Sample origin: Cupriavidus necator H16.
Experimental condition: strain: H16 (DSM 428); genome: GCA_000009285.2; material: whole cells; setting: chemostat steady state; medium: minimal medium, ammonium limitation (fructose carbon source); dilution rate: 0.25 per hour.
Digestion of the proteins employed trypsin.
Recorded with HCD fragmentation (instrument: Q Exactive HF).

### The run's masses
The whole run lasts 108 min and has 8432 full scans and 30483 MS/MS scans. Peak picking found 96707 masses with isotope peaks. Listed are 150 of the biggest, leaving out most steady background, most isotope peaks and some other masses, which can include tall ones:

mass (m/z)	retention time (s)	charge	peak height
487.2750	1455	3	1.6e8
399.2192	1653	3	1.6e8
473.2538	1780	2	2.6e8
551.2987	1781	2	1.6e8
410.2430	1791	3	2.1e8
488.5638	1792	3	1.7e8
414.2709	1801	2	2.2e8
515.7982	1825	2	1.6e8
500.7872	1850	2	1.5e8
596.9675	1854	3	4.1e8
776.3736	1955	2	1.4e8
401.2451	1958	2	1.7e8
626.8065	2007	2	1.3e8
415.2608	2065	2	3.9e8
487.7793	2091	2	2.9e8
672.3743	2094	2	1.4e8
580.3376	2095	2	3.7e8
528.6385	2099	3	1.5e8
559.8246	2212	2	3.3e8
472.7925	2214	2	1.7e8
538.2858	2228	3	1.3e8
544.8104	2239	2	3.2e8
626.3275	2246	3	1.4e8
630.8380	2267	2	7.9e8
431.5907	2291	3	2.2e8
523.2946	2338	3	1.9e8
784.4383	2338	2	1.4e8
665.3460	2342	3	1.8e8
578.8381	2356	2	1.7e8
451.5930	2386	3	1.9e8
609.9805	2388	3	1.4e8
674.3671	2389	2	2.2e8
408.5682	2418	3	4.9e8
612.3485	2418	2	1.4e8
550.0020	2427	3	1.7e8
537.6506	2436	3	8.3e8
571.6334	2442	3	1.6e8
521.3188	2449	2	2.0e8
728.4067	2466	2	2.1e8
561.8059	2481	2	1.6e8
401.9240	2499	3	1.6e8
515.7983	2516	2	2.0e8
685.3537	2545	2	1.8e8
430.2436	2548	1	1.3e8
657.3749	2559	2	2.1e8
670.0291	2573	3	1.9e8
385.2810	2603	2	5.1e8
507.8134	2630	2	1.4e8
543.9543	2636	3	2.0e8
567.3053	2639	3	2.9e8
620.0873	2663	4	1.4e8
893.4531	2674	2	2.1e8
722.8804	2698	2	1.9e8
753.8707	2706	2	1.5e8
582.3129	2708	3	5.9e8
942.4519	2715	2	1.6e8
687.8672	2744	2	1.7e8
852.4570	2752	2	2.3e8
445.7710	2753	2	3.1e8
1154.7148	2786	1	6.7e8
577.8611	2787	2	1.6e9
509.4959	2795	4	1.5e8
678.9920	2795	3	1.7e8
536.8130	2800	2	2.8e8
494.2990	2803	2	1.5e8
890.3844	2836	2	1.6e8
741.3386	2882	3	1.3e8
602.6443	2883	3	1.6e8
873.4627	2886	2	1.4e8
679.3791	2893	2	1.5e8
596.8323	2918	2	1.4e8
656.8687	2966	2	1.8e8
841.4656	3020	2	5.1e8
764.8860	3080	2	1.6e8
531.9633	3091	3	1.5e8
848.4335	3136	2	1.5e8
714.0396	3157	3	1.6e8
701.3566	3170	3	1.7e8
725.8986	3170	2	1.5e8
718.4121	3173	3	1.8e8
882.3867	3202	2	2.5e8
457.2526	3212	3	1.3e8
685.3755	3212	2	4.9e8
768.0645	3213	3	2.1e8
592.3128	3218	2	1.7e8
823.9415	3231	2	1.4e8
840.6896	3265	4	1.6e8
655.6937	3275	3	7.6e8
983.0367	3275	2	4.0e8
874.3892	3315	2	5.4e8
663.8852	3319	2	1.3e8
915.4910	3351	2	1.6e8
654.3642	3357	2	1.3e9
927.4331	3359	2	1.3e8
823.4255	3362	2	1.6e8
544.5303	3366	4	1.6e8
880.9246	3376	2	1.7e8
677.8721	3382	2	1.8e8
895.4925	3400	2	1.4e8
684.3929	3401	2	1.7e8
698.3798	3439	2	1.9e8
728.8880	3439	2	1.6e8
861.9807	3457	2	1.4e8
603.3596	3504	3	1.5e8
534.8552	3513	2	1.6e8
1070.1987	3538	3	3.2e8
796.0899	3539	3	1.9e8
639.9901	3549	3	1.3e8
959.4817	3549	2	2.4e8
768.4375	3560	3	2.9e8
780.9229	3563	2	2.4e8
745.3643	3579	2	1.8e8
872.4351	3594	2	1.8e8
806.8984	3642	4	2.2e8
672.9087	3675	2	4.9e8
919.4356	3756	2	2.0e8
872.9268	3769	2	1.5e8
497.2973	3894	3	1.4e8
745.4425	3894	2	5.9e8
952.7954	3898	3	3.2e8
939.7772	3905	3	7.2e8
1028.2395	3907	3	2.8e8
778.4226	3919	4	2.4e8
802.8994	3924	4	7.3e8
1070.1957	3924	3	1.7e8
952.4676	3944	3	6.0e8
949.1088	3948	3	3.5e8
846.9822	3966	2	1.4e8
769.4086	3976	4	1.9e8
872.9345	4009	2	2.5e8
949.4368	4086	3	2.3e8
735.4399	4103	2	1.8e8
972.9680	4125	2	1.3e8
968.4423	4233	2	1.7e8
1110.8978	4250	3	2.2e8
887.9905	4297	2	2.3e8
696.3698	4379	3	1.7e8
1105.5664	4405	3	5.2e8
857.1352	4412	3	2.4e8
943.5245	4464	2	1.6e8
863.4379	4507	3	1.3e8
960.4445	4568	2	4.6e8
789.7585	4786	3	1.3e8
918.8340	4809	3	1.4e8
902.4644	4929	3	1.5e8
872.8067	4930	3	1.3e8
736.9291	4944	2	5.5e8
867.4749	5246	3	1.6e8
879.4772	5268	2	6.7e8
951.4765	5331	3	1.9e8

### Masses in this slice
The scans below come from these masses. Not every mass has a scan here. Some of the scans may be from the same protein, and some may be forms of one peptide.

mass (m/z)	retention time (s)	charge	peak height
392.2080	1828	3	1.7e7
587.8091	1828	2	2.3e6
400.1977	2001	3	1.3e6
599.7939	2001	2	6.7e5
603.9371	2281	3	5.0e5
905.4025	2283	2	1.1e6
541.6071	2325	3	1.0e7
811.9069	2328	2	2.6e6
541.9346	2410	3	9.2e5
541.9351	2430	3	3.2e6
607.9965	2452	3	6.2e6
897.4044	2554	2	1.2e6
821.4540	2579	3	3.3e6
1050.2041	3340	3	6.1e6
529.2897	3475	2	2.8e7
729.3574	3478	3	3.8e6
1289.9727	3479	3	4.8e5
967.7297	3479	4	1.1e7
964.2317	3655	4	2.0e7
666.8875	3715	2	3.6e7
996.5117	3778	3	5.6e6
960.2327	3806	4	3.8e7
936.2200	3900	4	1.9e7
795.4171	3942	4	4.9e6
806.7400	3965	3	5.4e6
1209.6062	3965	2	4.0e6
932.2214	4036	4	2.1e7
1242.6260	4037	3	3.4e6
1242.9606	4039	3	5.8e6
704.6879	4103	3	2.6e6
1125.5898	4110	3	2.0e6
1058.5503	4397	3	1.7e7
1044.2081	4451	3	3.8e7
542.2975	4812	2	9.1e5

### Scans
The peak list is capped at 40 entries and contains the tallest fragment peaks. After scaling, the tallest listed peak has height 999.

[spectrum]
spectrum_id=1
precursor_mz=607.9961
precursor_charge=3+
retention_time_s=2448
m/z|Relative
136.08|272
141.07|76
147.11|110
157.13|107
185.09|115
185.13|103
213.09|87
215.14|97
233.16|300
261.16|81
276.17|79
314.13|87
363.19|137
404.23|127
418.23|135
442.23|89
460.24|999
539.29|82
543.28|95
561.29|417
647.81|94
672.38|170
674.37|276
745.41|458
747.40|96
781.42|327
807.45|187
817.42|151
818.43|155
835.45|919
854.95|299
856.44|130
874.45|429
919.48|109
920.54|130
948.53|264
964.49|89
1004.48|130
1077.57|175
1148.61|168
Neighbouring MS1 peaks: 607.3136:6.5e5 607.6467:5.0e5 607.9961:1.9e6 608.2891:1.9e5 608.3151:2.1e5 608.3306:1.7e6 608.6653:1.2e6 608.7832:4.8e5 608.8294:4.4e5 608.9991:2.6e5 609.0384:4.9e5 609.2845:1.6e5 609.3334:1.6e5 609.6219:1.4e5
Identified fragments:
136.08,Y immonium
147.11,y1
157.13,int AL-CO
185.09,int PS
185.13,int AL
215.14,int LT
233.16,a2
261.16,b2
314.13,int PSE
363.19,y3
418.23,b7 2+
442.23,y4-H2O
460.24,y4
539.29,b9 2+
543.28,y5-H2O
561.29,y5
672.38,b6
674.37,y6
745.41,y7
781.42,y14 2+
807.45,a7
835.45,b7
854.95,y15 2+
856.44,y8-H2O
874.45,y8
920.54,a8
948.53,b8
1077.57,b9
1148.61,b10
Top hit: IFSRPAYIEALTPSEK 99%

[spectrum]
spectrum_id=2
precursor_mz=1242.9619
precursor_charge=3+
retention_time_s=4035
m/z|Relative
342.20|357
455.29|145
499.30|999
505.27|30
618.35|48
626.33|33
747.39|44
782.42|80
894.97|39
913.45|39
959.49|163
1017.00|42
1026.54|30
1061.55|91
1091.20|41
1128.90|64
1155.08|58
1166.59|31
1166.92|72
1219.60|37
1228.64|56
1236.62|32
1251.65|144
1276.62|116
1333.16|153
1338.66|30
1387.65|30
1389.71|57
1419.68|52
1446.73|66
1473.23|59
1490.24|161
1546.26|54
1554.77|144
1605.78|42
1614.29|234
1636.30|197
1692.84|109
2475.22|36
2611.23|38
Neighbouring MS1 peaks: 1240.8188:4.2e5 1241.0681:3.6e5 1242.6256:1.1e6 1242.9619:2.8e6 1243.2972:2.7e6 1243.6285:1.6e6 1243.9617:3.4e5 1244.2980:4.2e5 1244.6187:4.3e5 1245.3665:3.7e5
Identified fragments:
342.20,b3
455.29,b4
499.30,y4
505.27,y9-NH3 2+
618.35,b5
626.33,y11 2+
747.39,b6
782.42,y7
894.97,y15 2+
913.45,y8
959.49,y16 2+
1017.00,y17 2+
1026.54,y9
1061.55,b9
1128.90,y28 3+
1155.08,y19 2+
1166.59,y29 3+
1166.92,y29 3+ isotope
1219.60,y20 2+
1236.62,parent-H2O 3+
1251.65,y11
1276.62,y21 2+
1333.16,y22 2+
1389.71,y23 2+
1446.73,y24 2+
1490.24,y25 2+
1546.26,y26-NH3 2+
1554.77,y26 2+
1605.78,b27-NH3 2+
1614.29,b27 2+
1636.30,y27 2+
1692.84,y28 2+
2475.22,b20
Top hit: DLILYESNIINEYIDERFPHPQLMPADPVQR via the M+1 peak 99%

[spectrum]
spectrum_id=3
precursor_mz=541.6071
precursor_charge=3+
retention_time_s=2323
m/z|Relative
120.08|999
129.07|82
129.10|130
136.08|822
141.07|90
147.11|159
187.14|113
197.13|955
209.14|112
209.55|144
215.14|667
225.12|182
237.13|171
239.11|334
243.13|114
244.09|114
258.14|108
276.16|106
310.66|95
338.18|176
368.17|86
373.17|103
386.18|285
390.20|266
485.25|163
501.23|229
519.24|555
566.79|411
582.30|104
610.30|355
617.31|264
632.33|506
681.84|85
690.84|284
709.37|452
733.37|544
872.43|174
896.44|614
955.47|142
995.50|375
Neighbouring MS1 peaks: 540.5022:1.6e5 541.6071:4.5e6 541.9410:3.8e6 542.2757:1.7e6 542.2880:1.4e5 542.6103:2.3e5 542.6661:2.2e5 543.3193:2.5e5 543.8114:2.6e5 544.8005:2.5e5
Identified fragments:
120.08,F immonium
129.10,y1-H2O
136.08,Y immonium
147.11,y1
209.14,int HV-CO
215.14,a2
225.12,b2-H2O
237.13,int HV
239.11,int TH
243.13,b2
244.09,int EN
258.14,y2-H2O
276.16,y2
338.18,int THV
368.17,int FTH-H2O
373.17,y3-NH3
386.18,int FTH
390.20,b3
485.25,int FTHV
501.23,y4-H2O
519.24,y4
566.79,y9 2+
610.30,b5-H2O
617.31,b10 2+
632.33,y5
681.84,y11-H2O 2+
690.84,y11 2+
709.37,b6-H2O
733.37,y6
872.43,b7-H2O
896.44,y7
995.50,y8
Top hit: ELFTHVYTLENEK 99%

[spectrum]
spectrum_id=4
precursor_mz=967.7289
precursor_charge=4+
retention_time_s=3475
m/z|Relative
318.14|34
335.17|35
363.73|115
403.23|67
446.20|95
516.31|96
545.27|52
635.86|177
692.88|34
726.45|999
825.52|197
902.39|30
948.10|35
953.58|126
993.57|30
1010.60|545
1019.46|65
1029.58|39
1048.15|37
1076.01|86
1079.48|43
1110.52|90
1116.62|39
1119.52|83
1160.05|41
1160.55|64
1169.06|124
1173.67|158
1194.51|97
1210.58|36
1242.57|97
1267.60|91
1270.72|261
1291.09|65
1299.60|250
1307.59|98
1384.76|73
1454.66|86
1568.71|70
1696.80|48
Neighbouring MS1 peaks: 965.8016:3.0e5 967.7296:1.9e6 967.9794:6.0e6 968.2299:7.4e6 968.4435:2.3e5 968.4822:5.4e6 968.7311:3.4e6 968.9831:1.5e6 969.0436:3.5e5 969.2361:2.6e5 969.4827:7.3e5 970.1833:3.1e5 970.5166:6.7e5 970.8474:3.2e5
Identified fragments:
318.14,int PYG
363.73,y6 2+
403.23,y3
446.20,int PYGQ
516.31,y4
545.27,int PYGQV
635.86,y11 2+
692.88,y12 2+
726.45,y6
825.52,y7
953.58,y8
993.57,y9-NH3
1010.60,y9
1019.46,b17 2+
1048.15,b27 3+
1076.01,b18 2+
1079.48,b9
1110.52,b19-H2O 2+
1119.52,b19 2+
1160.05,b20-H2O 2+
1160.55,b20-NH3 2+
1169.06,b20 2+
1173.67,y10
1194.51,b10
1242.57,b21 2+
1270.72,y11
1291.09,b22-NH3 2+
1299.60,b22 2+
1307.59,b11
1384.76,y12
1454.66,b12
1568.71,b13
1696.80,b14
Top hit: GM[Oxidation]DFEIRDVDLFNKPEDISVM[Oxidation]NPYGQVPILVER 99%

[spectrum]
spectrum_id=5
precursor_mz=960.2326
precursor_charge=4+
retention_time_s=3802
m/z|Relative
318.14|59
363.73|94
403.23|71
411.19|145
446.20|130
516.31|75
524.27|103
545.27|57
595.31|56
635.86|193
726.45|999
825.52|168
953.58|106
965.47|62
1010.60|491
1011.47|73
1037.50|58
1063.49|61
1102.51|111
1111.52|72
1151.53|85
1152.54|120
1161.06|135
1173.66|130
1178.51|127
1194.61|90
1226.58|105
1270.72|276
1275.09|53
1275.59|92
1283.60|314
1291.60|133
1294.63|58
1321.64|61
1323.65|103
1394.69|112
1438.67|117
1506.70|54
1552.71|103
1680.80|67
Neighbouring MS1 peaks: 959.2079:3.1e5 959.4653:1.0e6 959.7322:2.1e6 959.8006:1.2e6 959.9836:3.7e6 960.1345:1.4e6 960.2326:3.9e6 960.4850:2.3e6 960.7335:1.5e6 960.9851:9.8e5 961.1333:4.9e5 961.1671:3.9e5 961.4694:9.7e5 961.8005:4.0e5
Identified fragments:
318.14,int PYG
363.73,y6 2+
403.23,y3
446.20,int PYGQ
516.31,y4
545.27,int PYGQV
635.86,y11 2+
726.45,y6
825.52,y7
953.58,y8
1010.60,y9
1011.47,b17 2+
1063.49,b9
1102.51,b19-H2O 2+
1111.52,b19 2+
1152.54,b20-NH3 2+
1161.06,b20 2+
1173.66,y10
1178.51,b10
1226.58,b21 2+
1270.72,y11
1275.09,b22-NH3 2+
1275.59,b22-NH3 2+ isotope
1283.60,b22 2+
1291.60,b11
1438.67,b12
1552.71,b13
1680.80,b14
Top hit: GMDFEIRDVDLFNKPEDISVMNPYGQVPILVER via the M+2 peak 99%

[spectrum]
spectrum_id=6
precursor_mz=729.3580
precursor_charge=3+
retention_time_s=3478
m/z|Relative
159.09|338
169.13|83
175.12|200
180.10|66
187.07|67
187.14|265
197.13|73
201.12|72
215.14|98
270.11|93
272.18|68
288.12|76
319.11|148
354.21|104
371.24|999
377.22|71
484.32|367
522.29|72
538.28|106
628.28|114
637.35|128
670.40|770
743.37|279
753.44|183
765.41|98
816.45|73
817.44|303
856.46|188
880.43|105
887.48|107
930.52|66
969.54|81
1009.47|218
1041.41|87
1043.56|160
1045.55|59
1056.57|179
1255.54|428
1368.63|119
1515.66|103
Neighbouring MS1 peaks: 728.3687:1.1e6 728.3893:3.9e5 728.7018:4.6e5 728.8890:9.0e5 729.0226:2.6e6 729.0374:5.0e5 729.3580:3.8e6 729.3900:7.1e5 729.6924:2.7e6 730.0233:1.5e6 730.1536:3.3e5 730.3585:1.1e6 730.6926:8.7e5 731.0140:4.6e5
Identified fragments: none made
Top hit: not identified

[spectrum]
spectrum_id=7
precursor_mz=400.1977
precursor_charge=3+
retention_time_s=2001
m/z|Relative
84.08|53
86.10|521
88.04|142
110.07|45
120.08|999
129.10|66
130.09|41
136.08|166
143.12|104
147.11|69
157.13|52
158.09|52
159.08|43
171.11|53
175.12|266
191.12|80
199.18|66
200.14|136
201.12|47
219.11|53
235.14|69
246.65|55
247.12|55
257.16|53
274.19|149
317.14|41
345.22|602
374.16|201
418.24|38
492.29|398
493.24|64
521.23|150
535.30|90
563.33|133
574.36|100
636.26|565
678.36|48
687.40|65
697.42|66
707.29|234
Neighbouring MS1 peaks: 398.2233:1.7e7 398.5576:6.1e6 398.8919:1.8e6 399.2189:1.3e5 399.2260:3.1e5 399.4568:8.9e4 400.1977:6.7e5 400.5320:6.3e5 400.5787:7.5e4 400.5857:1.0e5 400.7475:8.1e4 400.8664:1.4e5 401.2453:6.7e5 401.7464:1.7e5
Identified fragments:
88.04,D immonium
120.08,F immonium
143.12,int AV-CO
158.09,y1-NH3
171.11,int AV
175.12,y1
191.12,int AF-CO
219.11,int AF
246.65,y4 2+
257.16,y2-NH3
274.19,y2
317.14,b2
345.22,y3
374.16,b3
492.29,y4
493.24,a4
521.23,b4
563.33,y5
636.26,b5
678.36,y6
707.29,b6
Top hit: RC[Carbamidomethyl]GFDAFAVR 99%

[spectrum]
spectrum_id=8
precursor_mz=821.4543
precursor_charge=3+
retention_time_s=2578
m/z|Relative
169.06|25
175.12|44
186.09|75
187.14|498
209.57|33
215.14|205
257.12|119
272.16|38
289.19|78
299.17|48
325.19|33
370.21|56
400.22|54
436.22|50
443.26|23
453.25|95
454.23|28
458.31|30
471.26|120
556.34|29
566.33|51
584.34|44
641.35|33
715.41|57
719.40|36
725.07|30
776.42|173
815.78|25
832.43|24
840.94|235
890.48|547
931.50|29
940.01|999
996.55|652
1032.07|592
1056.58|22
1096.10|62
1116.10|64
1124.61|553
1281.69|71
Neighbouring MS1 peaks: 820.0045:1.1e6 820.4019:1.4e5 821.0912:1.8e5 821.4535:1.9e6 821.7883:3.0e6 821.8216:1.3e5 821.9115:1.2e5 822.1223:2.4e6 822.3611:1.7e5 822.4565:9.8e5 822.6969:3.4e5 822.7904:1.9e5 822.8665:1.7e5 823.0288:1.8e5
Identified fragments:
175.12,y1
186.09,int GQ
187.14,a2
215.14,b2
257.12,int GQA
272.16,b3
299.17,int LGQ
370.21,int LGQA
400.22,b4
443.26,a5
453.25,b5-H2O
454.23,b5-NH3
458.31,y4
471.26,b5
556.34,a6
566.33,b6-H2O
584.34,b6
641.35,y14 2+
715.41,y7
719.40,y15 2+
776.42,y16 2+
815.78,parent-NH3 3+
832.43,y17-NH3 2+
840.94,y17 2+
890.48,y18 2+
931.50,y19-NH3 2+
940.01,y19 2+
996.55,y20 2+
1032.07,y21 2+
1056.58,y11
1096.10,y22 2+
1116.10,y23-NH3 2+
1124.61,y23 2+
1281.69,y14
Top hit: TLGQAIVVENRPGAGGNIGAELVAR 99%

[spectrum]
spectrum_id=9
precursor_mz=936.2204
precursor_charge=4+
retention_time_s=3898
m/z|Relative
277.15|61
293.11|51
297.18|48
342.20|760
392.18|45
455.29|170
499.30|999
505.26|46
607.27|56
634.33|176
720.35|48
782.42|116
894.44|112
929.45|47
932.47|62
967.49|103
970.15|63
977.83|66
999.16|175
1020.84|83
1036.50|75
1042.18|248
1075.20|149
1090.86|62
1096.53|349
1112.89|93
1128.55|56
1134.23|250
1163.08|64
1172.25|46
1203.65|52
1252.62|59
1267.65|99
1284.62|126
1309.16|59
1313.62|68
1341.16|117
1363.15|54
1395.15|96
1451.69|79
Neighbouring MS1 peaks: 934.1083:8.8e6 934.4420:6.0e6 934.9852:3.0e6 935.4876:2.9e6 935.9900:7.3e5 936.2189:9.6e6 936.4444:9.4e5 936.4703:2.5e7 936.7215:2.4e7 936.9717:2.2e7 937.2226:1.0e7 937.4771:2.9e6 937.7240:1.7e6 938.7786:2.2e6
Identified fragments:
277.15,int LY
293.11,int YE
342.20,b3
392.18,int YID
455.29,b4
499.30,y4
634.33,y11 2+
720.35,int PHPQLM[Oxidation]
782.42,y7
894.44,y22 3+
929.45,y8
967.49,y16 2+
970.15,y24 3+
999.16,y25 3+
1042.18,y26 3+
1096.53,y27 3+
1134.23,y28 3+
1163.08,y19 2+
1203.65,y11-CH4SO
1252.62,y21-CH4SO 2+
1267.65,y11
1284.62,y21 2+
1309.16,y22-CH4SO 2+
1341.16,y22 2+
Top hit: DLILYESNIINEYIDERFPHPQLM[Oxidation]PADPVQR 90%

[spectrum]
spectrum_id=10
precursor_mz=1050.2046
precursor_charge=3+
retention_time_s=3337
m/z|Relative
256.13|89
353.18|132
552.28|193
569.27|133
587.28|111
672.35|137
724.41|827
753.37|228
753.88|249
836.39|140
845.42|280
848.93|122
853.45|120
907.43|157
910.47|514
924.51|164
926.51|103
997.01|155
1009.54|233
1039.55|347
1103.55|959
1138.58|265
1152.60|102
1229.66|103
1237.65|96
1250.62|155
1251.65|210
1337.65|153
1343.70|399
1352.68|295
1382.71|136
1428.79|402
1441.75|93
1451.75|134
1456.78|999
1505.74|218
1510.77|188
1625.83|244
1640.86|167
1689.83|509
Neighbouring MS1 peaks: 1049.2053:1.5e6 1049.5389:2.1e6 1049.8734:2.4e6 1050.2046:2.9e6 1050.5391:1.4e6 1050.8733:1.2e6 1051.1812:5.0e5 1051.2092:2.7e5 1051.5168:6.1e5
Identified fragments: none made
Top hit: unknown

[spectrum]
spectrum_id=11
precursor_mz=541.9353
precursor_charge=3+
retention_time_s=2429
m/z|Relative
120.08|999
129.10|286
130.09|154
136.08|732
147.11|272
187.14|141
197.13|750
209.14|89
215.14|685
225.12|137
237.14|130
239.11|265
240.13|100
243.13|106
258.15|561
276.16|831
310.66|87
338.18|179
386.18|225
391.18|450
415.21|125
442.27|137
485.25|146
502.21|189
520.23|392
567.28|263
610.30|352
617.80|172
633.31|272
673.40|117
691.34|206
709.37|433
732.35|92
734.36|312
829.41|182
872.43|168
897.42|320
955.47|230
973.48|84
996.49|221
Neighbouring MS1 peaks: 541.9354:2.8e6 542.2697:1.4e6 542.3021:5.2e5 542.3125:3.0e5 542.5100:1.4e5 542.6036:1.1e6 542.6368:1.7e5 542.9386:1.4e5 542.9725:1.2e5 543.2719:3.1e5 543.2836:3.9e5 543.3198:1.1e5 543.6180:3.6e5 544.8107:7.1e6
Compared with scan 3, the neutral mass is about 0.98 Da heavier. Recurring here: that scan's b2, y1 and y2. Moved by the same mass: that scan's y4 to 520.23, y5 to 633.31, y6 to 734.36, y7 to 897.42, y8 to 996.49.
Identified fragments:
120.08,F immonium
129.10,y1-H2O
130.09,y1-NH3
136.08,Y immonium
147.11,y1
209.14,int HV-CO
215.14,a2
225.12,b2-H2O
237.14,int HV
239.11,int TH
243.13,b2
258.15,y2-H2O
276.16,y2
338.18,int THV
386.18,int FTH
391.18,y3
485.25,int FTHV
502.21,y4-H2O
520.23,y4
567.28,y9 2+
610.30,b5-H2O
617.80,y10 2+
633.31,y5
691.34,y11 2+
709.37,b6-H2O
734.36,y6
872.43,b7-H2O
897.42,y7
973.48,b8-H2O
996.49,y8
Top hit: ELFTHVYTLEN[Deamidated]EK 99%

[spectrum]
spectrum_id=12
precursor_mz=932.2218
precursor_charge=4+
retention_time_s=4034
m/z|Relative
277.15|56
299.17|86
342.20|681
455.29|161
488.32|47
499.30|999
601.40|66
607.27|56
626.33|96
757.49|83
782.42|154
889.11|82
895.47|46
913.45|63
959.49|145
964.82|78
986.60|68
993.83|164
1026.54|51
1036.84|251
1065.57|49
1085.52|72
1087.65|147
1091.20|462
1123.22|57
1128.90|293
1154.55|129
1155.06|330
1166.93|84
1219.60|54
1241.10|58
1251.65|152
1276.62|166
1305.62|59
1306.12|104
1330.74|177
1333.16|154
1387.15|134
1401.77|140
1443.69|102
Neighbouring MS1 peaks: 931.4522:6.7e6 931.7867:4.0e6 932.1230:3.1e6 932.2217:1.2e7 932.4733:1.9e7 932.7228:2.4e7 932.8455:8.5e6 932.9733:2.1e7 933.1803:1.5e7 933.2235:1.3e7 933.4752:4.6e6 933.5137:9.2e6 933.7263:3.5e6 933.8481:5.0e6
Compared with scan 9, the neutral mass is about 15.99 Da lighter. The peaks in common include that scan's b3, b4, y4 and y7. Shifted by that mass, divided by the ion's charge: that scan's y8 to 913.45, y11 to 1251.65, y11 2+ to 626.33, y16 2+ to 959.49, y21 2+ to 1276.62.
Identified fragments:
277.15,int LY
342.20,b3
455.29,b4
499.30,y4
626.33,y11 2+
782.42,y7
889.11,y22 3+
913.45,y8
959.49,y16 2+
964.82,y24 3+
993.83,y25 3+
1026.54,y9
1036.84,y26 3+
1091.20,y27 3+
1128.90,y28 3+
1219.60,y20 2+
1251.65,y11
1276.62,y21 2+
1333.16,y22 2+
Top hit: DLILYESNIINEYIDERFPHPQLMPADPVQR 99%

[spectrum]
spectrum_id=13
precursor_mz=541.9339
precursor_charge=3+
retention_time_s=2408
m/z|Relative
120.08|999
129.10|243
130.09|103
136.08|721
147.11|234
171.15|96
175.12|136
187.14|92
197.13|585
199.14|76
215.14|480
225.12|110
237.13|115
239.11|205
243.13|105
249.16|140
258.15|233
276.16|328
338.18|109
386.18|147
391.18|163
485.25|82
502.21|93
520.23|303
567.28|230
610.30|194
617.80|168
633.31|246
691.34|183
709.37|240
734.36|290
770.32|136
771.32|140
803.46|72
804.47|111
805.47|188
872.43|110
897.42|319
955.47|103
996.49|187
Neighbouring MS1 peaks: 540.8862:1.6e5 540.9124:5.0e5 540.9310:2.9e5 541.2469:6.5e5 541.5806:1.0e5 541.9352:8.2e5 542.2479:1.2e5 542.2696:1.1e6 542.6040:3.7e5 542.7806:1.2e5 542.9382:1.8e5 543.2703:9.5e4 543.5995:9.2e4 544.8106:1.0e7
Same precursor as scan 11 and at about the same time. Shared peaks include scan 11's y4, y5, y6, y7, y8, y9 2+, y10 2+ and y11 2+.
Identified fragments:
120.08,F immonium
129.10,y1-H2O
130.09,y1-NH3
136.08,Y immonium
147.11,y1
215.14,a2
225.12,b2-H2O
237.13,int HV
239.11,int TH
243.13,b2
258.15,y2-H2O
276.16,y2
338.18,int THV
386.18,int FTH
391.18,y3
485.25,int FTHV
502.21,y4-H2O
520.23,y4
567.28,y9 2+
610.30,b5-H2O
617.80,y10 2+
633.31,y5
691.34,y11 2+
709.37,b6-H2O
734.36,y6
872.43,b7-H2O
897.42,y7
996.49,y8
Top hit: ELFTHVYTLEN[Deamidated]EK 99%

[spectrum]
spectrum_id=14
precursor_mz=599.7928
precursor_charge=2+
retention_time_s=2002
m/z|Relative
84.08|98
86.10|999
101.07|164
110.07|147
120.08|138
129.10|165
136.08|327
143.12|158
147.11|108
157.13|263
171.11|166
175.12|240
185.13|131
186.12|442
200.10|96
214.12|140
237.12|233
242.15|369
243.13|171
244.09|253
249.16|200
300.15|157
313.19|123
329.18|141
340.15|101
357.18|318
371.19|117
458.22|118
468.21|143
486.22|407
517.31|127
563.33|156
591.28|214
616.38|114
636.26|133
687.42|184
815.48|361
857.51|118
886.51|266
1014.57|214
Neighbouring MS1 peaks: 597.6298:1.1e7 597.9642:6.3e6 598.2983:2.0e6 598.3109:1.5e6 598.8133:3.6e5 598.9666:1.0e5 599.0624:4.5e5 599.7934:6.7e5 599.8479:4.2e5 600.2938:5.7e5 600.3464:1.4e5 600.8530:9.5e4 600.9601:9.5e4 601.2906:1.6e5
The same neutral mass as scan 7, at another charge and at about the same time. The peaks in common include scan 7's b5, y1 and y5.
Identified fragments:
120.08,F immonium
175.12,y1
563.33,y5
591.28,parent-NH3 2+
636.26,b5
Top hit: RC[Carbamidomethyl]GFDAFAVR 60% or none of these 40%

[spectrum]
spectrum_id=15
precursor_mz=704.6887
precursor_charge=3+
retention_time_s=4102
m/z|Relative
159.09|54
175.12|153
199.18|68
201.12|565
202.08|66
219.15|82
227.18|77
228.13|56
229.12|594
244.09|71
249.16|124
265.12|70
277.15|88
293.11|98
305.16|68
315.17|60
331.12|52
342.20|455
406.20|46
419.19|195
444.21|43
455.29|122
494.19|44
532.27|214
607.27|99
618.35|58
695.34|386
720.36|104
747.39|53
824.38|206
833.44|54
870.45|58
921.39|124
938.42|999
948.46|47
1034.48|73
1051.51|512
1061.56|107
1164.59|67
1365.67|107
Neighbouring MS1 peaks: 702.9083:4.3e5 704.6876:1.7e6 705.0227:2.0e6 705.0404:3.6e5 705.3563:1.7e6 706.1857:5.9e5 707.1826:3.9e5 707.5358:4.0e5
Identified fragments:
175.12,y1
199.18,int LI-CO
201.12,a2
202.08,int SN
227.18,int LI
228.13,int NI
229.12,b2
244.09,int NE
249.16,int LY-CO
265.12,int YE-CO
277.15,int LY
293.11,int YE
315.17,int SNI
331.12,int ESN
342.20,b3
406.20,int LYE
419.19,y3
444.21,int ESNI
455.29,b4
494.19,int YESN
532.27,y4
618.35,b5
695.34,y5
747.39,b6
824.38,y6
921.39,y7-NH3
938.42,y7
948.46,b8
1034.48,y8-NH3
1051.51,y8
1061.56,b9
1164.59,y9
1365.67,y11
Top hit: DLILYESNIINEYIDER 99%

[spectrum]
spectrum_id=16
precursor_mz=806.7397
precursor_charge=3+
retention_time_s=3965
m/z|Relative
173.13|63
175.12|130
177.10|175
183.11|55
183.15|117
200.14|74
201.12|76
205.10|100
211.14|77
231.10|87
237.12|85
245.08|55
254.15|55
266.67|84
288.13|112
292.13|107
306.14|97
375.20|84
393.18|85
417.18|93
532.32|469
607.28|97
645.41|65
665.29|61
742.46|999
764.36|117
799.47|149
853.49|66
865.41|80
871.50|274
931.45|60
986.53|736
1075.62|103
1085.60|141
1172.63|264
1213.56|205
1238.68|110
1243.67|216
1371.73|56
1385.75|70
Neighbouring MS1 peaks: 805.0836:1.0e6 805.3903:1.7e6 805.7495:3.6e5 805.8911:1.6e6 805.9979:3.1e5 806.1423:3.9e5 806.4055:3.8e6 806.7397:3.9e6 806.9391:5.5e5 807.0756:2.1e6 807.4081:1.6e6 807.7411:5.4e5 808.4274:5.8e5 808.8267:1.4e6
Identified fragments:
173.13,int TV-CO
175.12,y1
177.10,a2
183.11,int TV-H2O
183.15,int PL-CO
201.12,int TV
205.10,b2
211.14,int PL
231.10,int TE
245.08,int DE
266.67,y4 2+
288.13,b3-H2O
292.13,int YQ
306.14,b3
393.18,int TYQ
417.18,b4-H2O
532.32,y4
645.41,y5
665.29,b6-H2O
742.46,y6
764.36,b7-H2O
853.49,y7-H2O
865.41,b8-H2O
871.50,y7
986.53,y8
1085.60,y9
1172.63,y10
1243.67,y11
1371.73,y12
Top hit: GFTEFTVTYQASVDEPLPLFR via the M+1 peak 99%

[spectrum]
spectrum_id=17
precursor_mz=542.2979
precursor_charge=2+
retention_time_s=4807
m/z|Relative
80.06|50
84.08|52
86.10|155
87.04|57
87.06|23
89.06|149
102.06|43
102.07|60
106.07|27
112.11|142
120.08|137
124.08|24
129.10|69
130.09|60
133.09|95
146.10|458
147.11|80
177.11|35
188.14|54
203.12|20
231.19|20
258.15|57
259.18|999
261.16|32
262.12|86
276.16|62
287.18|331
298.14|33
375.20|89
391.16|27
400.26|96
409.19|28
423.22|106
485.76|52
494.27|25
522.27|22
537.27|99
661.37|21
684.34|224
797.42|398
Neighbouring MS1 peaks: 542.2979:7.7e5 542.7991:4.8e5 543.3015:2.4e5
Identified fragments:
84.08,K-NH3 immonium
86.10,L/I immonium
87.06,N immonium
102.06,E immonium
112.11,a1
120.08,F immonium
129.10,y1-H2O
130.09,y1-NH3
147.11,y1
258.15,y2-H2O
259.18,a2
261.16,int FL
262.12,int FN
276.16,y2
287.18,b2
375.20,int LFN
391.16,int NFE
400.26,b3
409.19,int FNF
423.22,y3
522.27,int FLFN
537.27,y4
661.37,b5
684.34,y5
797.42,y6
Top hit: [Delta:H(2)C(2)]-LFLFNFEK 75% or none of these 25%

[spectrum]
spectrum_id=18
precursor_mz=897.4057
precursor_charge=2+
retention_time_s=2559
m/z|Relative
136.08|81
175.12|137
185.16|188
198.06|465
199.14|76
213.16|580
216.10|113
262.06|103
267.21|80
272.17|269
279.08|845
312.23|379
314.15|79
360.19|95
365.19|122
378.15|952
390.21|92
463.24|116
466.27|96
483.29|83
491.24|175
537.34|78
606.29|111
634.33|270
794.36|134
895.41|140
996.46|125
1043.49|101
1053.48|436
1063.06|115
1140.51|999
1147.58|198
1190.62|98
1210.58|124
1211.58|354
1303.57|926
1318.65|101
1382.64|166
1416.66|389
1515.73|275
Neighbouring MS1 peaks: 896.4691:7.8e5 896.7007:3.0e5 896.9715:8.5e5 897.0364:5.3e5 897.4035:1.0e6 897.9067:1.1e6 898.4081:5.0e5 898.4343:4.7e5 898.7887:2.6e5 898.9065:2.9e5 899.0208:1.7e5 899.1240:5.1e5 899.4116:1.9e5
Identified fragments:
136.08,Y immonium
175.12,y1
185.16,int VL-CO
213.16,int VL
216.10,int SQ
279.08,b2
314.15,b3-CH4SO
360.19,int M[Oxidation]VL
378.15,b3
390.21,y3
463.24,a4
491.24,b4
634.33,y5
794.36,y6
895.41,y7
996.46,y8
1053.48,y9
1140.51,y10
1303.57,y11
1416.66,y12
1515.73,y13
Top hit: MM[Oxidation]VLYSGTTC[Carbamidomethyl]PFSQR 75% or M[Oxidation]MVLYSGTTC[Carbamidomethyl]PFSQR 25%

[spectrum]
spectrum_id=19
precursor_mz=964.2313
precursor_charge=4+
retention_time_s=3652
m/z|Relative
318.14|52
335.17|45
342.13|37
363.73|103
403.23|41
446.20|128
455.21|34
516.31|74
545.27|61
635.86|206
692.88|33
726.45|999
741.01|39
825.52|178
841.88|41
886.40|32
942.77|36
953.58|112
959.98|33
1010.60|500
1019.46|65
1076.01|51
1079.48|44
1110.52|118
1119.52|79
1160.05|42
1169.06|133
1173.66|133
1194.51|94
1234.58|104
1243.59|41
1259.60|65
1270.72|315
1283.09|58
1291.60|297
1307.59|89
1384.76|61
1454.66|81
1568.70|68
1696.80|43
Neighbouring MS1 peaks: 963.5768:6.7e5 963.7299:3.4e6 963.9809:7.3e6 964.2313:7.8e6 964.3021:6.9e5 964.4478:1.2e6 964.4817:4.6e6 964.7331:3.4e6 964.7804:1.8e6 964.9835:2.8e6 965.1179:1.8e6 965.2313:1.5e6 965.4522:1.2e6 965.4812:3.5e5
Identified fragments:
318.14,int PYG
342.13,int PED
363.73,y6 2+
403.23,y3
446.20,int PYGQ
455.21,int PEDI
516.31,y4
545.27,int PYGQV
635.86,y11 2+
692.88,y12 2+
726.45,y6
825.52,y7
953.58,y8
1010.60,y9
1019.46,b17 2+
1076.01,b18 2+
1079.48,b9
1110.52,b19-H2O 2+
1119.52,b19 2+
1160.05,b20-H2O 2+
1169.06,b20 2+
1173.66,y10
1194.51,b10
1234.58,b21 2+
1243.59,b11-CH4SO
1270.72,y11
1283.09,b22-NH3 2+
1291.60,b22 2+
1307.59,b11
1384.76,y12
1454.66,b12
1568.70,b13
1696.80,b14
Top hit: GM[Oxidation]DFEIRDVDLFNKPEDISVMNPYGQVPILVER via the M+2 peak 99%

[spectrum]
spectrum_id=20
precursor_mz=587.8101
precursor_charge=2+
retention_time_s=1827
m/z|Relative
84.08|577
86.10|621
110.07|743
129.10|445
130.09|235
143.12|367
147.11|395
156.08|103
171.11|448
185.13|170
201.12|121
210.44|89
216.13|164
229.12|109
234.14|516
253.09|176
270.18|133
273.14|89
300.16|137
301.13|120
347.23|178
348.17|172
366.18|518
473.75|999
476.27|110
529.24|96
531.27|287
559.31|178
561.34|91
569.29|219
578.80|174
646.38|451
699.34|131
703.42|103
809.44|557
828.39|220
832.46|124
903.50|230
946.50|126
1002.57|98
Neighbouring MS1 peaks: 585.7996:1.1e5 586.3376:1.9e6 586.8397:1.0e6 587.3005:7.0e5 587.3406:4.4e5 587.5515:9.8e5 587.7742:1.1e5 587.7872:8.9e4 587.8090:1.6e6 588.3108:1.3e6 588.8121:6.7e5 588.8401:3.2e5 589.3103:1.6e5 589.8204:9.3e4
Identified fragments:
84.08,K-NH3 immonium
86.10,L/I immonium
110.07,H immonium
129.10,y1-H2O
130.09,y1-NH3
143.12,int GI-CO
147.11,y1
171.11,int GI
201.12,a2
216.13,y2-H2O
229.12,b2
234.14,y2
253.09,int DH
273.14,int HY-CO
300.16,int GIE
301.13,int HY
347.23,y3
348.17,b3-H2O
366.18,b3
473.75,y8 2+
476.27,y4
529.24,b4
531.27,y9 2+
578.80,parent-H2O 2+
646.38,y6
699.34,b6
809.44,y7
828.39,b7
946.50,y8
Top hit: LDHYGIELSK 99%

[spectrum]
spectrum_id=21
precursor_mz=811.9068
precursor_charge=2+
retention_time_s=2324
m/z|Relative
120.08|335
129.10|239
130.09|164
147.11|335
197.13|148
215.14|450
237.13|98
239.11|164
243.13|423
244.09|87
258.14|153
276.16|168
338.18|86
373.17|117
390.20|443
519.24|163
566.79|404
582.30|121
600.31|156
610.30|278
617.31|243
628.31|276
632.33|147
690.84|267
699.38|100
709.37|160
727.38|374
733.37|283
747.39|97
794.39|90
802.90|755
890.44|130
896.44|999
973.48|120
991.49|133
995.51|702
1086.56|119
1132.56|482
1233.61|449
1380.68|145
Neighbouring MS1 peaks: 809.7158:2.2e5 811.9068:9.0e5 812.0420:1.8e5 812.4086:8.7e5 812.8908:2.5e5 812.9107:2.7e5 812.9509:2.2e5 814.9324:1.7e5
Same neutral mass as scan 3, at another charge and at about the same time. Recurring here: scan 3's y2, y4, y5, y6, y7, y8, y9 2+ and y11 2+.
Identified fragments:
120.08,F immonium
129.10,y1-H2O
130.09,y1-NH3
147.11,y1
215.14,a2
237.13,int HV
239.11,int TH
243.13,b2
244.09,int EN
258.14,y2-H2O
276.16,y2
338.18,int THV
373.17,y3-NH3
390.20,b3
519.24,y4
566.79,y9 2+
600.31,a5
610.30,b5-H2O
617.31,b10 2+
628.31,b5
632.33,y5
690.84,y11 2+
699.38,a6
709.37,b6-H2O
727.38,b6
733.37,y6
747.39,y12 2+
802.90,parent-H2O 2+
890.44,b7
896.44,y7
973.48,b8-H2O
991.49,b8
995.51,y8
1086.56,b9-H2O
1132.56,y9
1233.61,b10
1380.68,y11
Top hit: ELFTHVYTLENEK 99%

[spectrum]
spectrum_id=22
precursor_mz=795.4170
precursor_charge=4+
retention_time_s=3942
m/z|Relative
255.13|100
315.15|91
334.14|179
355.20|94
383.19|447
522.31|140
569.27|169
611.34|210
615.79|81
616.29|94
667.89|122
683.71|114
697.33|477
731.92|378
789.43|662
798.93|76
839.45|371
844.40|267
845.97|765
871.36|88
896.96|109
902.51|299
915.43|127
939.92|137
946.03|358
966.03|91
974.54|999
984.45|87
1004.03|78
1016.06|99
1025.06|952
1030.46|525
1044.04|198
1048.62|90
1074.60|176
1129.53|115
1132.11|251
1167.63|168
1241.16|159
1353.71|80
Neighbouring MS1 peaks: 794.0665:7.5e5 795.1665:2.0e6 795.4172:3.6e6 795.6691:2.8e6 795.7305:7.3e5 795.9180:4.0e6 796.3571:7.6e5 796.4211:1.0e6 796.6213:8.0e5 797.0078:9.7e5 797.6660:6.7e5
Identified fragments: none made
Top hit: none found

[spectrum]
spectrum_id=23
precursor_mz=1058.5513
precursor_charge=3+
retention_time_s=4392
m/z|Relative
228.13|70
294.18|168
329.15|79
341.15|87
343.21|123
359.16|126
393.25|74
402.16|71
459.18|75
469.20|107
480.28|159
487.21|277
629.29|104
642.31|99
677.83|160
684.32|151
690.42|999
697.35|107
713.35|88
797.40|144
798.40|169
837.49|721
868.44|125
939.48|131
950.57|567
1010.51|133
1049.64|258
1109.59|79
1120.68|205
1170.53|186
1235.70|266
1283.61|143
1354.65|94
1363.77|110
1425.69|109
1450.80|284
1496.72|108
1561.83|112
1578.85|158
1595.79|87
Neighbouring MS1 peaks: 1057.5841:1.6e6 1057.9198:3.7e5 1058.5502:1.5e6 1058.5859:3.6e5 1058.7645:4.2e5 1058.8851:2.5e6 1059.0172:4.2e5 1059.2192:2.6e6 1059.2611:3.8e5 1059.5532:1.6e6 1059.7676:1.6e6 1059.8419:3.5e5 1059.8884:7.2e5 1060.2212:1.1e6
Identified fragments:
228.13,int VQ
294.18,y2
329.15,int AEQ
341.15,b4-H2O
359.16,b4
393.25,y3
402.16,int SQDA
459.18,int QSQD
469.20,b5-H2O
480.28,y4
487.21,b5
684.32,int PLTDEQ
690.42,y6
697.35,b7
798.40,b8
837.49,y7
950.57,y8
1049.64,y9
1120.68,y10
1170.53,b11
1235.70,y11
1283.61,b12
1354.65,b13
1363.77,y12
1425.69,b14
1450.80,y13
1496.72,b15
1561.83,y14-NH3
1578.85,y14
1595.79,b16
Top hit: GTAEQPLTDEQIAAAVQSQDAVLFPLSVFK 99%

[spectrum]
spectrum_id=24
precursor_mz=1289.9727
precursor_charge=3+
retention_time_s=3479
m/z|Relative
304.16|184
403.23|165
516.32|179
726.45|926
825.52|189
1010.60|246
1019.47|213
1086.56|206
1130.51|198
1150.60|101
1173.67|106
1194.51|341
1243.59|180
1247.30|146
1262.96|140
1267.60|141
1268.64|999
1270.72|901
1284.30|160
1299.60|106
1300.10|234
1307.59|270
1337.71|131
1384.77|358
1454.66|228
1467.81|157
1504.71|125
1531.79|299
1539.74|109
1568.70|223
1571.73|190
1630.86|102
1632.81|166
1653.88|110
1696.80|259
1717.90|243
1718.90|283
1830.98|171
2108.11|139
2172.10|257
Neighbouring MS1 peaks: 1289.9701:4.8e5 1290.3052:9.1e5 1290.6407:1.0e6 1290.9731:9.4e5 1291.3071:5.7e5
Same neutral mass as scan 4, in a different charge state and at about the same time. Recurring here: that scan's y3, y4, y6, y7, y9, y10, y11 and y12.
Identified fragments:
304.16,y2
403.23,y3
516.32,y4
726.45,y6
825.52,y7
1010.60,y9
1019.47,b17 2+
1086.56,y19 2+
1130.51,b10-CH4SO
1150.60,y20 2+
1173.67,y10
1194.51,b10
1243.59,b11-CH4SO
1268.64,parent-CH4SO 3+
1270.72,y11
1284.30,parent-NH3 3+
1299.60,b22 2+
1300.10,b22 2+ isotope
1307.59,b11
1337.71,y23 2+
1384.77,y12
1454.66,b12
1467.81,y13-CH4SO
1504.71,b13-CH4SO
1531.79,y13
1568.70,b13
1571.73,b27 2+
1630.86,y14
1632.81,b14-CH4SO
1696.80,b14
1717.90,y15
1718.90,y15 isotope
1830.98,y16
2108.11,y19-CH4SO
2172.10,y19
Top hit: GM[Oxidation]DFEIRDVDLFNKPEDISVM[Oxidation]NPYGQVPILVER 99%

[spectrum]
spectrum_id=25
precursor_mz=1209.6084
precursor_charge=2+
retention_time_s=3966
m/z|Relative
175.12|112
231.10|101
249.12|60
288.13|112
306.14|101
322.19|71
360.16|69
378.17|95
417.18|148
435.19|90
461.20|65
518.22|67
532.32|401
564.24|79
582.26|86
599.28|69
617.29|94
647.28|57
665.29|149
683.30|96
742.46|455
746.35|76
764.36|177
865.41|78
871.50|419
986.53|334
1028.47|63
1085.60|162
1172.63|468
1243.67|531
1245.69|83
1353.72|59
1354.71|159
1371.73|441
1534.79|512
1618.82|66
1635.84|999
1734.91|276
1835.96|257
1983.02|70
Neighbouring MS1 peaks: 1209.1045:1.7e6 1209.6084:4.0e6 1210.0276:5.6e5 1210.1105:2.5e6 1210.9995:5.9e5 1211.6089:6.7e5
Identified fragments:
175.12,y1
231.10,int TE
249.12,int FT
288.13,b3-H2O
306.14,b3
322.19,y2
360.16,int FTE-H2O
378.17,int FTE
417.18,b4-H2O
435.19,b4
532.32,y4
564.24,b5-H2O
582.26,b5
665.29,b6-H2O
683.30,b6
742.46,y6
764.36,b7-H2O
865.41,b8-H2O
871.50,y7
986.53,y8
1028.47,b9-H2O
1085.60,y9
1172.63,y10
1243.67,y11
1353.72,y12-H2O
1354.71,y12-NH3
1371.73,y12
1534.79,y13
1618.82,y14-NH3
1635.84,y14
1734.91,y15
1835.96,y16
1983.02,y17
Top hit: GFTEFTVTYQASVDEPLPLFR via the M+1 peak 99%

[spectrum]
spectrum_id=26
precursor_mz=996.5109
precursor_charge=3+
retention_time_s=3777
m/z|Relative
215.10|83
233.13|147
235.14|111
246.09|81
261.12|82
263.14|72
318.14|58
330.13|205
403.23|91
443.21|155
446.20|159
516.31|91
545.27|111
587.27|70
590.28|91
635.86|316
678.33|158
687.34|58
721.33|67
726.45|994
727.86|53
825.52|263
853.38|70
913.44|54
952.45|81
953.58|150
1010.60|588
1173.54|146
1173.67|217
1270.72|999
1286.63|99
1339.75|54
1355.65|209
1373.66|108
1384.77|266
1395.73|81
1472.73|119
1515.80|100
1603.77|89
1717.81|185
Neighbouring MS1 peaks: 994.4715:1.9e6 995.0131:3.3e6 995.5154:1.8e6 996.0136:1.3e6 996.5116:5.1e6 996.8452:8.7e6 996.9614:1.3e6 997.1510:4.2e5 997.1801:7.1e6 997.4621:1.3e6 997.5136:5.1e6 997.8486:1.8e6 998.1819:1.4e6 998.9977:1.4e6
Compared with scan 4, the neutral mass is about 880.38 Da lighter. Recurring here: scan 4's y6, y7, y8, y9, y10, y11, y11 2+ and y12.
Identified fragments:
215.10,b2
233.13,int PY-CO
246.09,int MN
261.12,int PY
318.14,int PYG
330.13,b3
403.23,y3
443.21,b4
446.20,int PYGQ
516.31,y4
545.27,int PYGQV
587.27,b10 2+
590.28,b5
635.86,y11 2+
678.33,b12-H2O 2+
687.34,b12 2+
726.45,y6
727.86,b13-H2O 2+
825.52,y7
953.58,y8
1010.60,y9
1173.54,b10
1173.67,y10
1270.72,y11
1286.63,b11
1355.65,b12-H2O
1373.66,b12
1384.77,y12
1472.73,b13
1515.80,y13
1603.77,b14
1717.81,b15
Top hit: DVDLFNKPEDISVMNPYGQVPILVER 99%

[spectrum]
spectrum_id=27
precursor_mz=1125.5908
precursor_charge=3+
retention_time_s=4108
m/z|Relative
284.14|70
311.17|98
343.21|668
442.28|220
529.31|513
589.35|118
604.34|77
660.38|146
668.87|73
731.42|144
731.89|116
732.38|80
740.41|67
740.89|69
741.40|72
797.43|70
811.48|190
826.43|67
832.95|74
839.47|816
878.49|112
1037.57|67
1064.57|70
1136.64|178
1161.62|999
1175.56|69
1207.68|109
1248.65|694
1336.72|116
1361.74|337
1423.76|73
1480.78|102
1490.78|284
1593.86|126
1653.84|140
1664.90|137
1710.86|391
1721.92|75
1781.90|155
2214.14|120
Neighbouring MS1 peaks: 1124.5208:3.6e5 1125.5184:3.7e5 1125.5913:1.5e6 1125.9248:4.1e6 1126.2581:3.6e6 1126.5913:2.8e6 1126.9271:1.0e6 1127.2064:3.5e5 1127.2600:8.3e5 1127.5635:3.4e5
Identified fragments:
284.14,int PW
311.17,int PNV
343.21,y3
442.28,y4
529.31,b5
589.35,y5
604.34,b12 2+
660.38,y6
668.87,b13 2+
731.42,y7
731.89,b15-H2O 2+
732.38,b15-NH3 2+
740.41,b7
740.89,b15 2+
741.40,b15 2+ isotope
797.43,b16 2+
811.48,a8
832.95,b17 2+
839.47,b8
878.49,y8
1037.57,b10
1064.57,y9
1136.64,b11
1161.62,y10
1207.68,b12
1248.65,y11
1336.72,b13
1361.74,y12
1423.76,b14
1480.78,b15
1490.78,y13
1593.86,b16
1653.84,y14
1664.90,b17
1710.86,y15
1721.92,b18
1781.90,y16
2214.14,b22
Top hit: RSTALPNVPTVAESGLAGYELSPWFAAFVPAR 99%

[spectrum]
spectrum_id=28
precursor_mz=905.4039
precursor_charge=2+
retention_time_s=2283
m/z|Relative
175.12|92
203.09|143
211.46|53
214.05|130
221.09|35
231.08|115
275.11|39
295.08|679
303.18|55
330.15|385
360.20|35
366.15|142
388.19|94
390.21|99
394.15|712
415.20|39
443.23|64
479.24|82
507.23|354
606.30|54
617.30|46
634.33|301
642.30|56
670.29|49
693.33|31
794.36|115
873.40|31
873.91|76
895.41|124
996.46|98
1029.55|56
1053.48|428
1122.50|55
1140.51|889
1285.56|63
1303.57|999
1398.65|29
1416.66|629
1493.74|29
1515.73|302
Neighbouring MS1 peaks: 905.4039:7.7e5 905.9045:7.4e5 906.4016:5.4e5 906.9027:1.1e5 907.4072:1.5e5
Identified fragments:
175.12,y1
231.08,b2-CH4SO
295.08,b2
303.18,y2
330.15,b3-CH4SO
360.20,int M[Oxidation]VL
366.15,a3
390.21,y3
394.15,b3
443.23,b4-CH4SO
479.24,a4
507.23,b4
606.30,b5-CH4SO
617.30,y5-NH3
634.33,y5
642.30,a5
670.29,b5
693.33,b6-CH4SO
794.36,y6
873.40,parent-CH4SO 2+
895.41,y7
996.46,y8
1053.48,y9
1122.50,y10-H2O
1140.51,y10
1285.56,y11-H2O
1303.57,y11
1398.65,y12-H2O
1416.66,y12
1515.73,y13
Top hit: M[Oxidation]M[Oxidation]VLYSGTTC[Carbamidomethyl]PFSQR 99%

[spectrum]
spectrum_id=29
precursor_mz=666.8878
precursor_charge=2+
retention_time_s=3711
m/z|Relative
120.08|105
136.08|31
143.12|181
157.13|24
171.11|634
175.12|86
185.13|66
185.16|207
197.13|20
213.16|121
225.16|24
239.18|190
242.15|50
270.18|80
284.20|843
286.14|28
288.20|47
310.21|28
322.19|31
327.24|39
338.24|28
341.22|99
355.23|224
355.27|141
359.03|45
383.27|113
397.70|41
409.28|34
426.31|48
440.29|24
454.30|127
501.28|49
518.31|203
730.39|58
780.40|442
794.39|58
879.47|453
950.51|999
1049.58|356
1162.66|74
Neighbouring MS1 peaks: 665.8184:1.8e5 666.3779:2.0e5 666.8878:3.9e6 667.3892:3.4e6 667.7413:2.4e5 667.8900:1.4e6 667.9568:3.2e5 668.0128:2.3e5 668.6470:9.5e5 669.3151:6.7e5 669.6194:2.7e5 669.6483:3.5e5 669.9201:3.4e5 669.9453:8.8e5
Identified fragments:
120.08,F immonium
143.12,a2
157.13,int AL-CO
171.11,b2
175.12,y1
185.13,int AL
185.16,int LV-CO
197.13,int PV
213.16,int LV
270.18,int VAV
284.20,b3
286.14,int AVD
322.19,y2
355.23,int ALVA
355.27,a4
383.27,b4
426.31,a5
454.30,b5
501.28,y4-NH3
518.31,y4
780.40,y6
879.47,y7
950.51,y8
1049.58,y9
1162.66,y10
Top hit: VALVAVDFPVFR 99%

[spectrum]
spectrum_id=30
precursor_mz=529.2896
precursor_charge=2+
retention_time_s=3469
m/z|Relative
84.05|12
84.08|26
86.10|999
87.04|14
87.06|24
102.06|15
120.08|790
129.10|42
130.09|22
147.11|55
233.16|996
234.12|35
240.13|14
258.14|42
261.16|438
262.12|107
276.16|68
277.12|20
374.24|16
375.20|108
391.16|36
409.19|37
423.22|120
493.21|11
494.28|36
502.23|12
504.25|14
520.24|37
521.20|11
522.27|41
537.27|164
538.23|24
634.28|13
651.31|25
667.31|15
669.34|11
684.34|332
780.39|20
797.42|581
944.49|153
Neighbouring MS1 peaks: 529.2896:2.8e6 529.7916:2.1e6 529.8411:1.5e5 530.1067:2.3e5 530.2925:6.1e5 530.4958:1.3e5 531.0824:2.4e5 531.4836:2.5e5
Identified fragments:
84.05,E-H2O immonium
84.08,K-NH3 immonium
86.10,L/I immonium
87.06,N immonium
102.06,E immonium
120.08,F immonium
129.10,y1-H2O
130.09,y1-NH3
147.11,y1
233.16,a2
234.12,int FN-CO
258.14,y2-H2O
261.16,b2
262.12,int FN
276.16,y2
277.12,int FE
374.24,b3
375.20,int LFN
391.16,int NFE
409.19,int FNF
423.22,y3
520.24,y4-NH3
522.27,int FLFN
537.27,y4
538.23,int FNFE
667.31,y5-NH3
684.34,y5
780.39,y6-NH3
797.42,y6
944.49,y7
Top hit: LFLFNFEK 99%

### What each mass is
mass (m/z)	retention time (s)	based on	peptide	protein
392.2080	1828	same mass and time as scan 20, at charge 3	LDHYGIELSK	sspA
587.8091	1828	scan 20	LDHYGIELSK	sspA
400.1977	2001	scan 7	RC[Carbamidomethyl]GFDAFAVR	DUF934 domain-containing protein (Q0K7E7)
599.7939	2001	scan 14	RC[Carbamidomethyl]GFDAFAVR (uncertain)	DUF934 domain-containing protein (Q0K7E7), if the peptide is right
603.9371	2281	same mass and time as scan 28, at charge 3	M[Oxidation]M[Oxidation]VLYSGTTC[Carbamidomethyl]PFSQR	sspA
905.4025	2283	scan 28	M[Oxidation]M[Oxidation]VLYSGTTC[Carbamidomethyl]PFSQR	sspA
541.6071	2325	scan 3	ELFTHVYTLENEK	sspA
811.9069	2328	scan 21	ELFTHVYTLENEK	sspA
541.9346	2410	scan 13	ELFTHVYTLEN[Deamidated]EK	sspA
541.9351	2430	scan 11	ELFTHVYTLEN[Deamidated]EK	sspA
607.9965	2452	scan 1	IFSRPAYIEALTPSEK	sspA
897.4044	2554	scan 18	MM[Oxidation]VLYSGTTC[Carbamidomethyl]PFSQR (site uncertain)	sspA
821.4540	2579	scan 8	TLGQAIVVENRPGAGGNIGAELVAR	nagM1
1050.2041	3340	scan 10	unknown	-
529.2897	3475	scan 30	LFLFNFEK	sspA
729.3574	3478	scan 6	unknown	-
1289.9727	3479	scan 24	GM[Oxidation]DFEIRDVDLFNKPEDISVM[Oxidation]NPYGQVPILVER	sspA
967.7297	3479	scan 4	GM[Oxidation]DFEIRDVDLFNKPEDISVM[Oxidation]NPYGQVPILVER	sspA
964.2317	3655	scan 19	GM[Oxidation]DFEIRDVDLFNKPEDISVMNPYGQVPILVER via the M+2 peak	sspA
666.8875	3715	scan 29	VALVAVDFPVFR	DUF934 domain-containing protein (Q0K7E7)
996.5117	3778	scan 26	DVDLFNKPEDISVMNPYGQVPILVER	sspA
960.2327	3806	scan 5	GMDFEIRDVDLFNKPEDISVMNPYGQVPILVER via the M+2 peak	sspA
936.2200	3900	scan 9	DLILYESNIINEYIDERFPHPQLM[Oxidation]PADPVQR	sspA
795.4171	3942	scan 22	unknown	-
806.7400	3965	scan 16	GFTEFTVTYQASVDEPLPLFR via the M+1 peak	DUF934 domain-containing protein (Q0K7E7)
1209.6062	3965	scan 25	GFTEFTVTYQASVDEPLPLFR via the M+1 peak	DUF934 domain-containing protein (Q0K7E7)
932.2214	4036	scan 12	DLILYESNIINEYIDERFPHPQLMPADPVQR	sspA
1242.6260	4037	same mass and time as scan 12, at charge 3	DLILYESNIINEYIDERFPHPQLMPADPVQR	sspA
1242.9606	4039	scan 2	DLILYESNIINEYIDERFPHPQLMPADPVQR via the M+1 peak	sspA
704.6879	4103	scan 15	DLILYESNIINEYIDER	sspA
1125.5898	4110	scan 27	RSTALPNVPTVAESGLAGYELSPWFAAFVPAR	nagM1
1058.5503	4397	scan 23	GTAEQPLTDEQIAAAVQSQDAVLFPLSVFK	DUF934 domain-containing protein (Q0K7E7)
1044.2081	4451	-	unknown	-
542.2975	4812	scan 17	[Delta:H(2)C(2)]-LFLFNFEK (uncertain)	sspA, if the peptide is right

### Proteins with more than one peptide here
- Scans 1, 2, 3, 4, 5, 9, 11, 12, 13, 15, 18, 19, 20, 21, 24, 26, 28 and 30: 9 peptides of Glutathione S-transferase (sspA, Q0K6A8). These scans cover residues 1-15, 24-87, 92-112, 163-172 and 184-199 of its 203 residues. Scan 17 may belong here too.
- Scans 7, 16, 23, 25 and 29: 4 peptides of DUF934 domain-containing protein (H16_A2998, Q0K7E7). These scans cover residues 28-57, 91-102, 139-148 and 159-179 of its 193 residues. Scan 14 may belong here too.
- Scans 8 and 27: 2 peptides of Putative NagM-like protein (nagM1, Q7WWT9). These scans cover residues 71-95 and 242-273 of its 337 residues.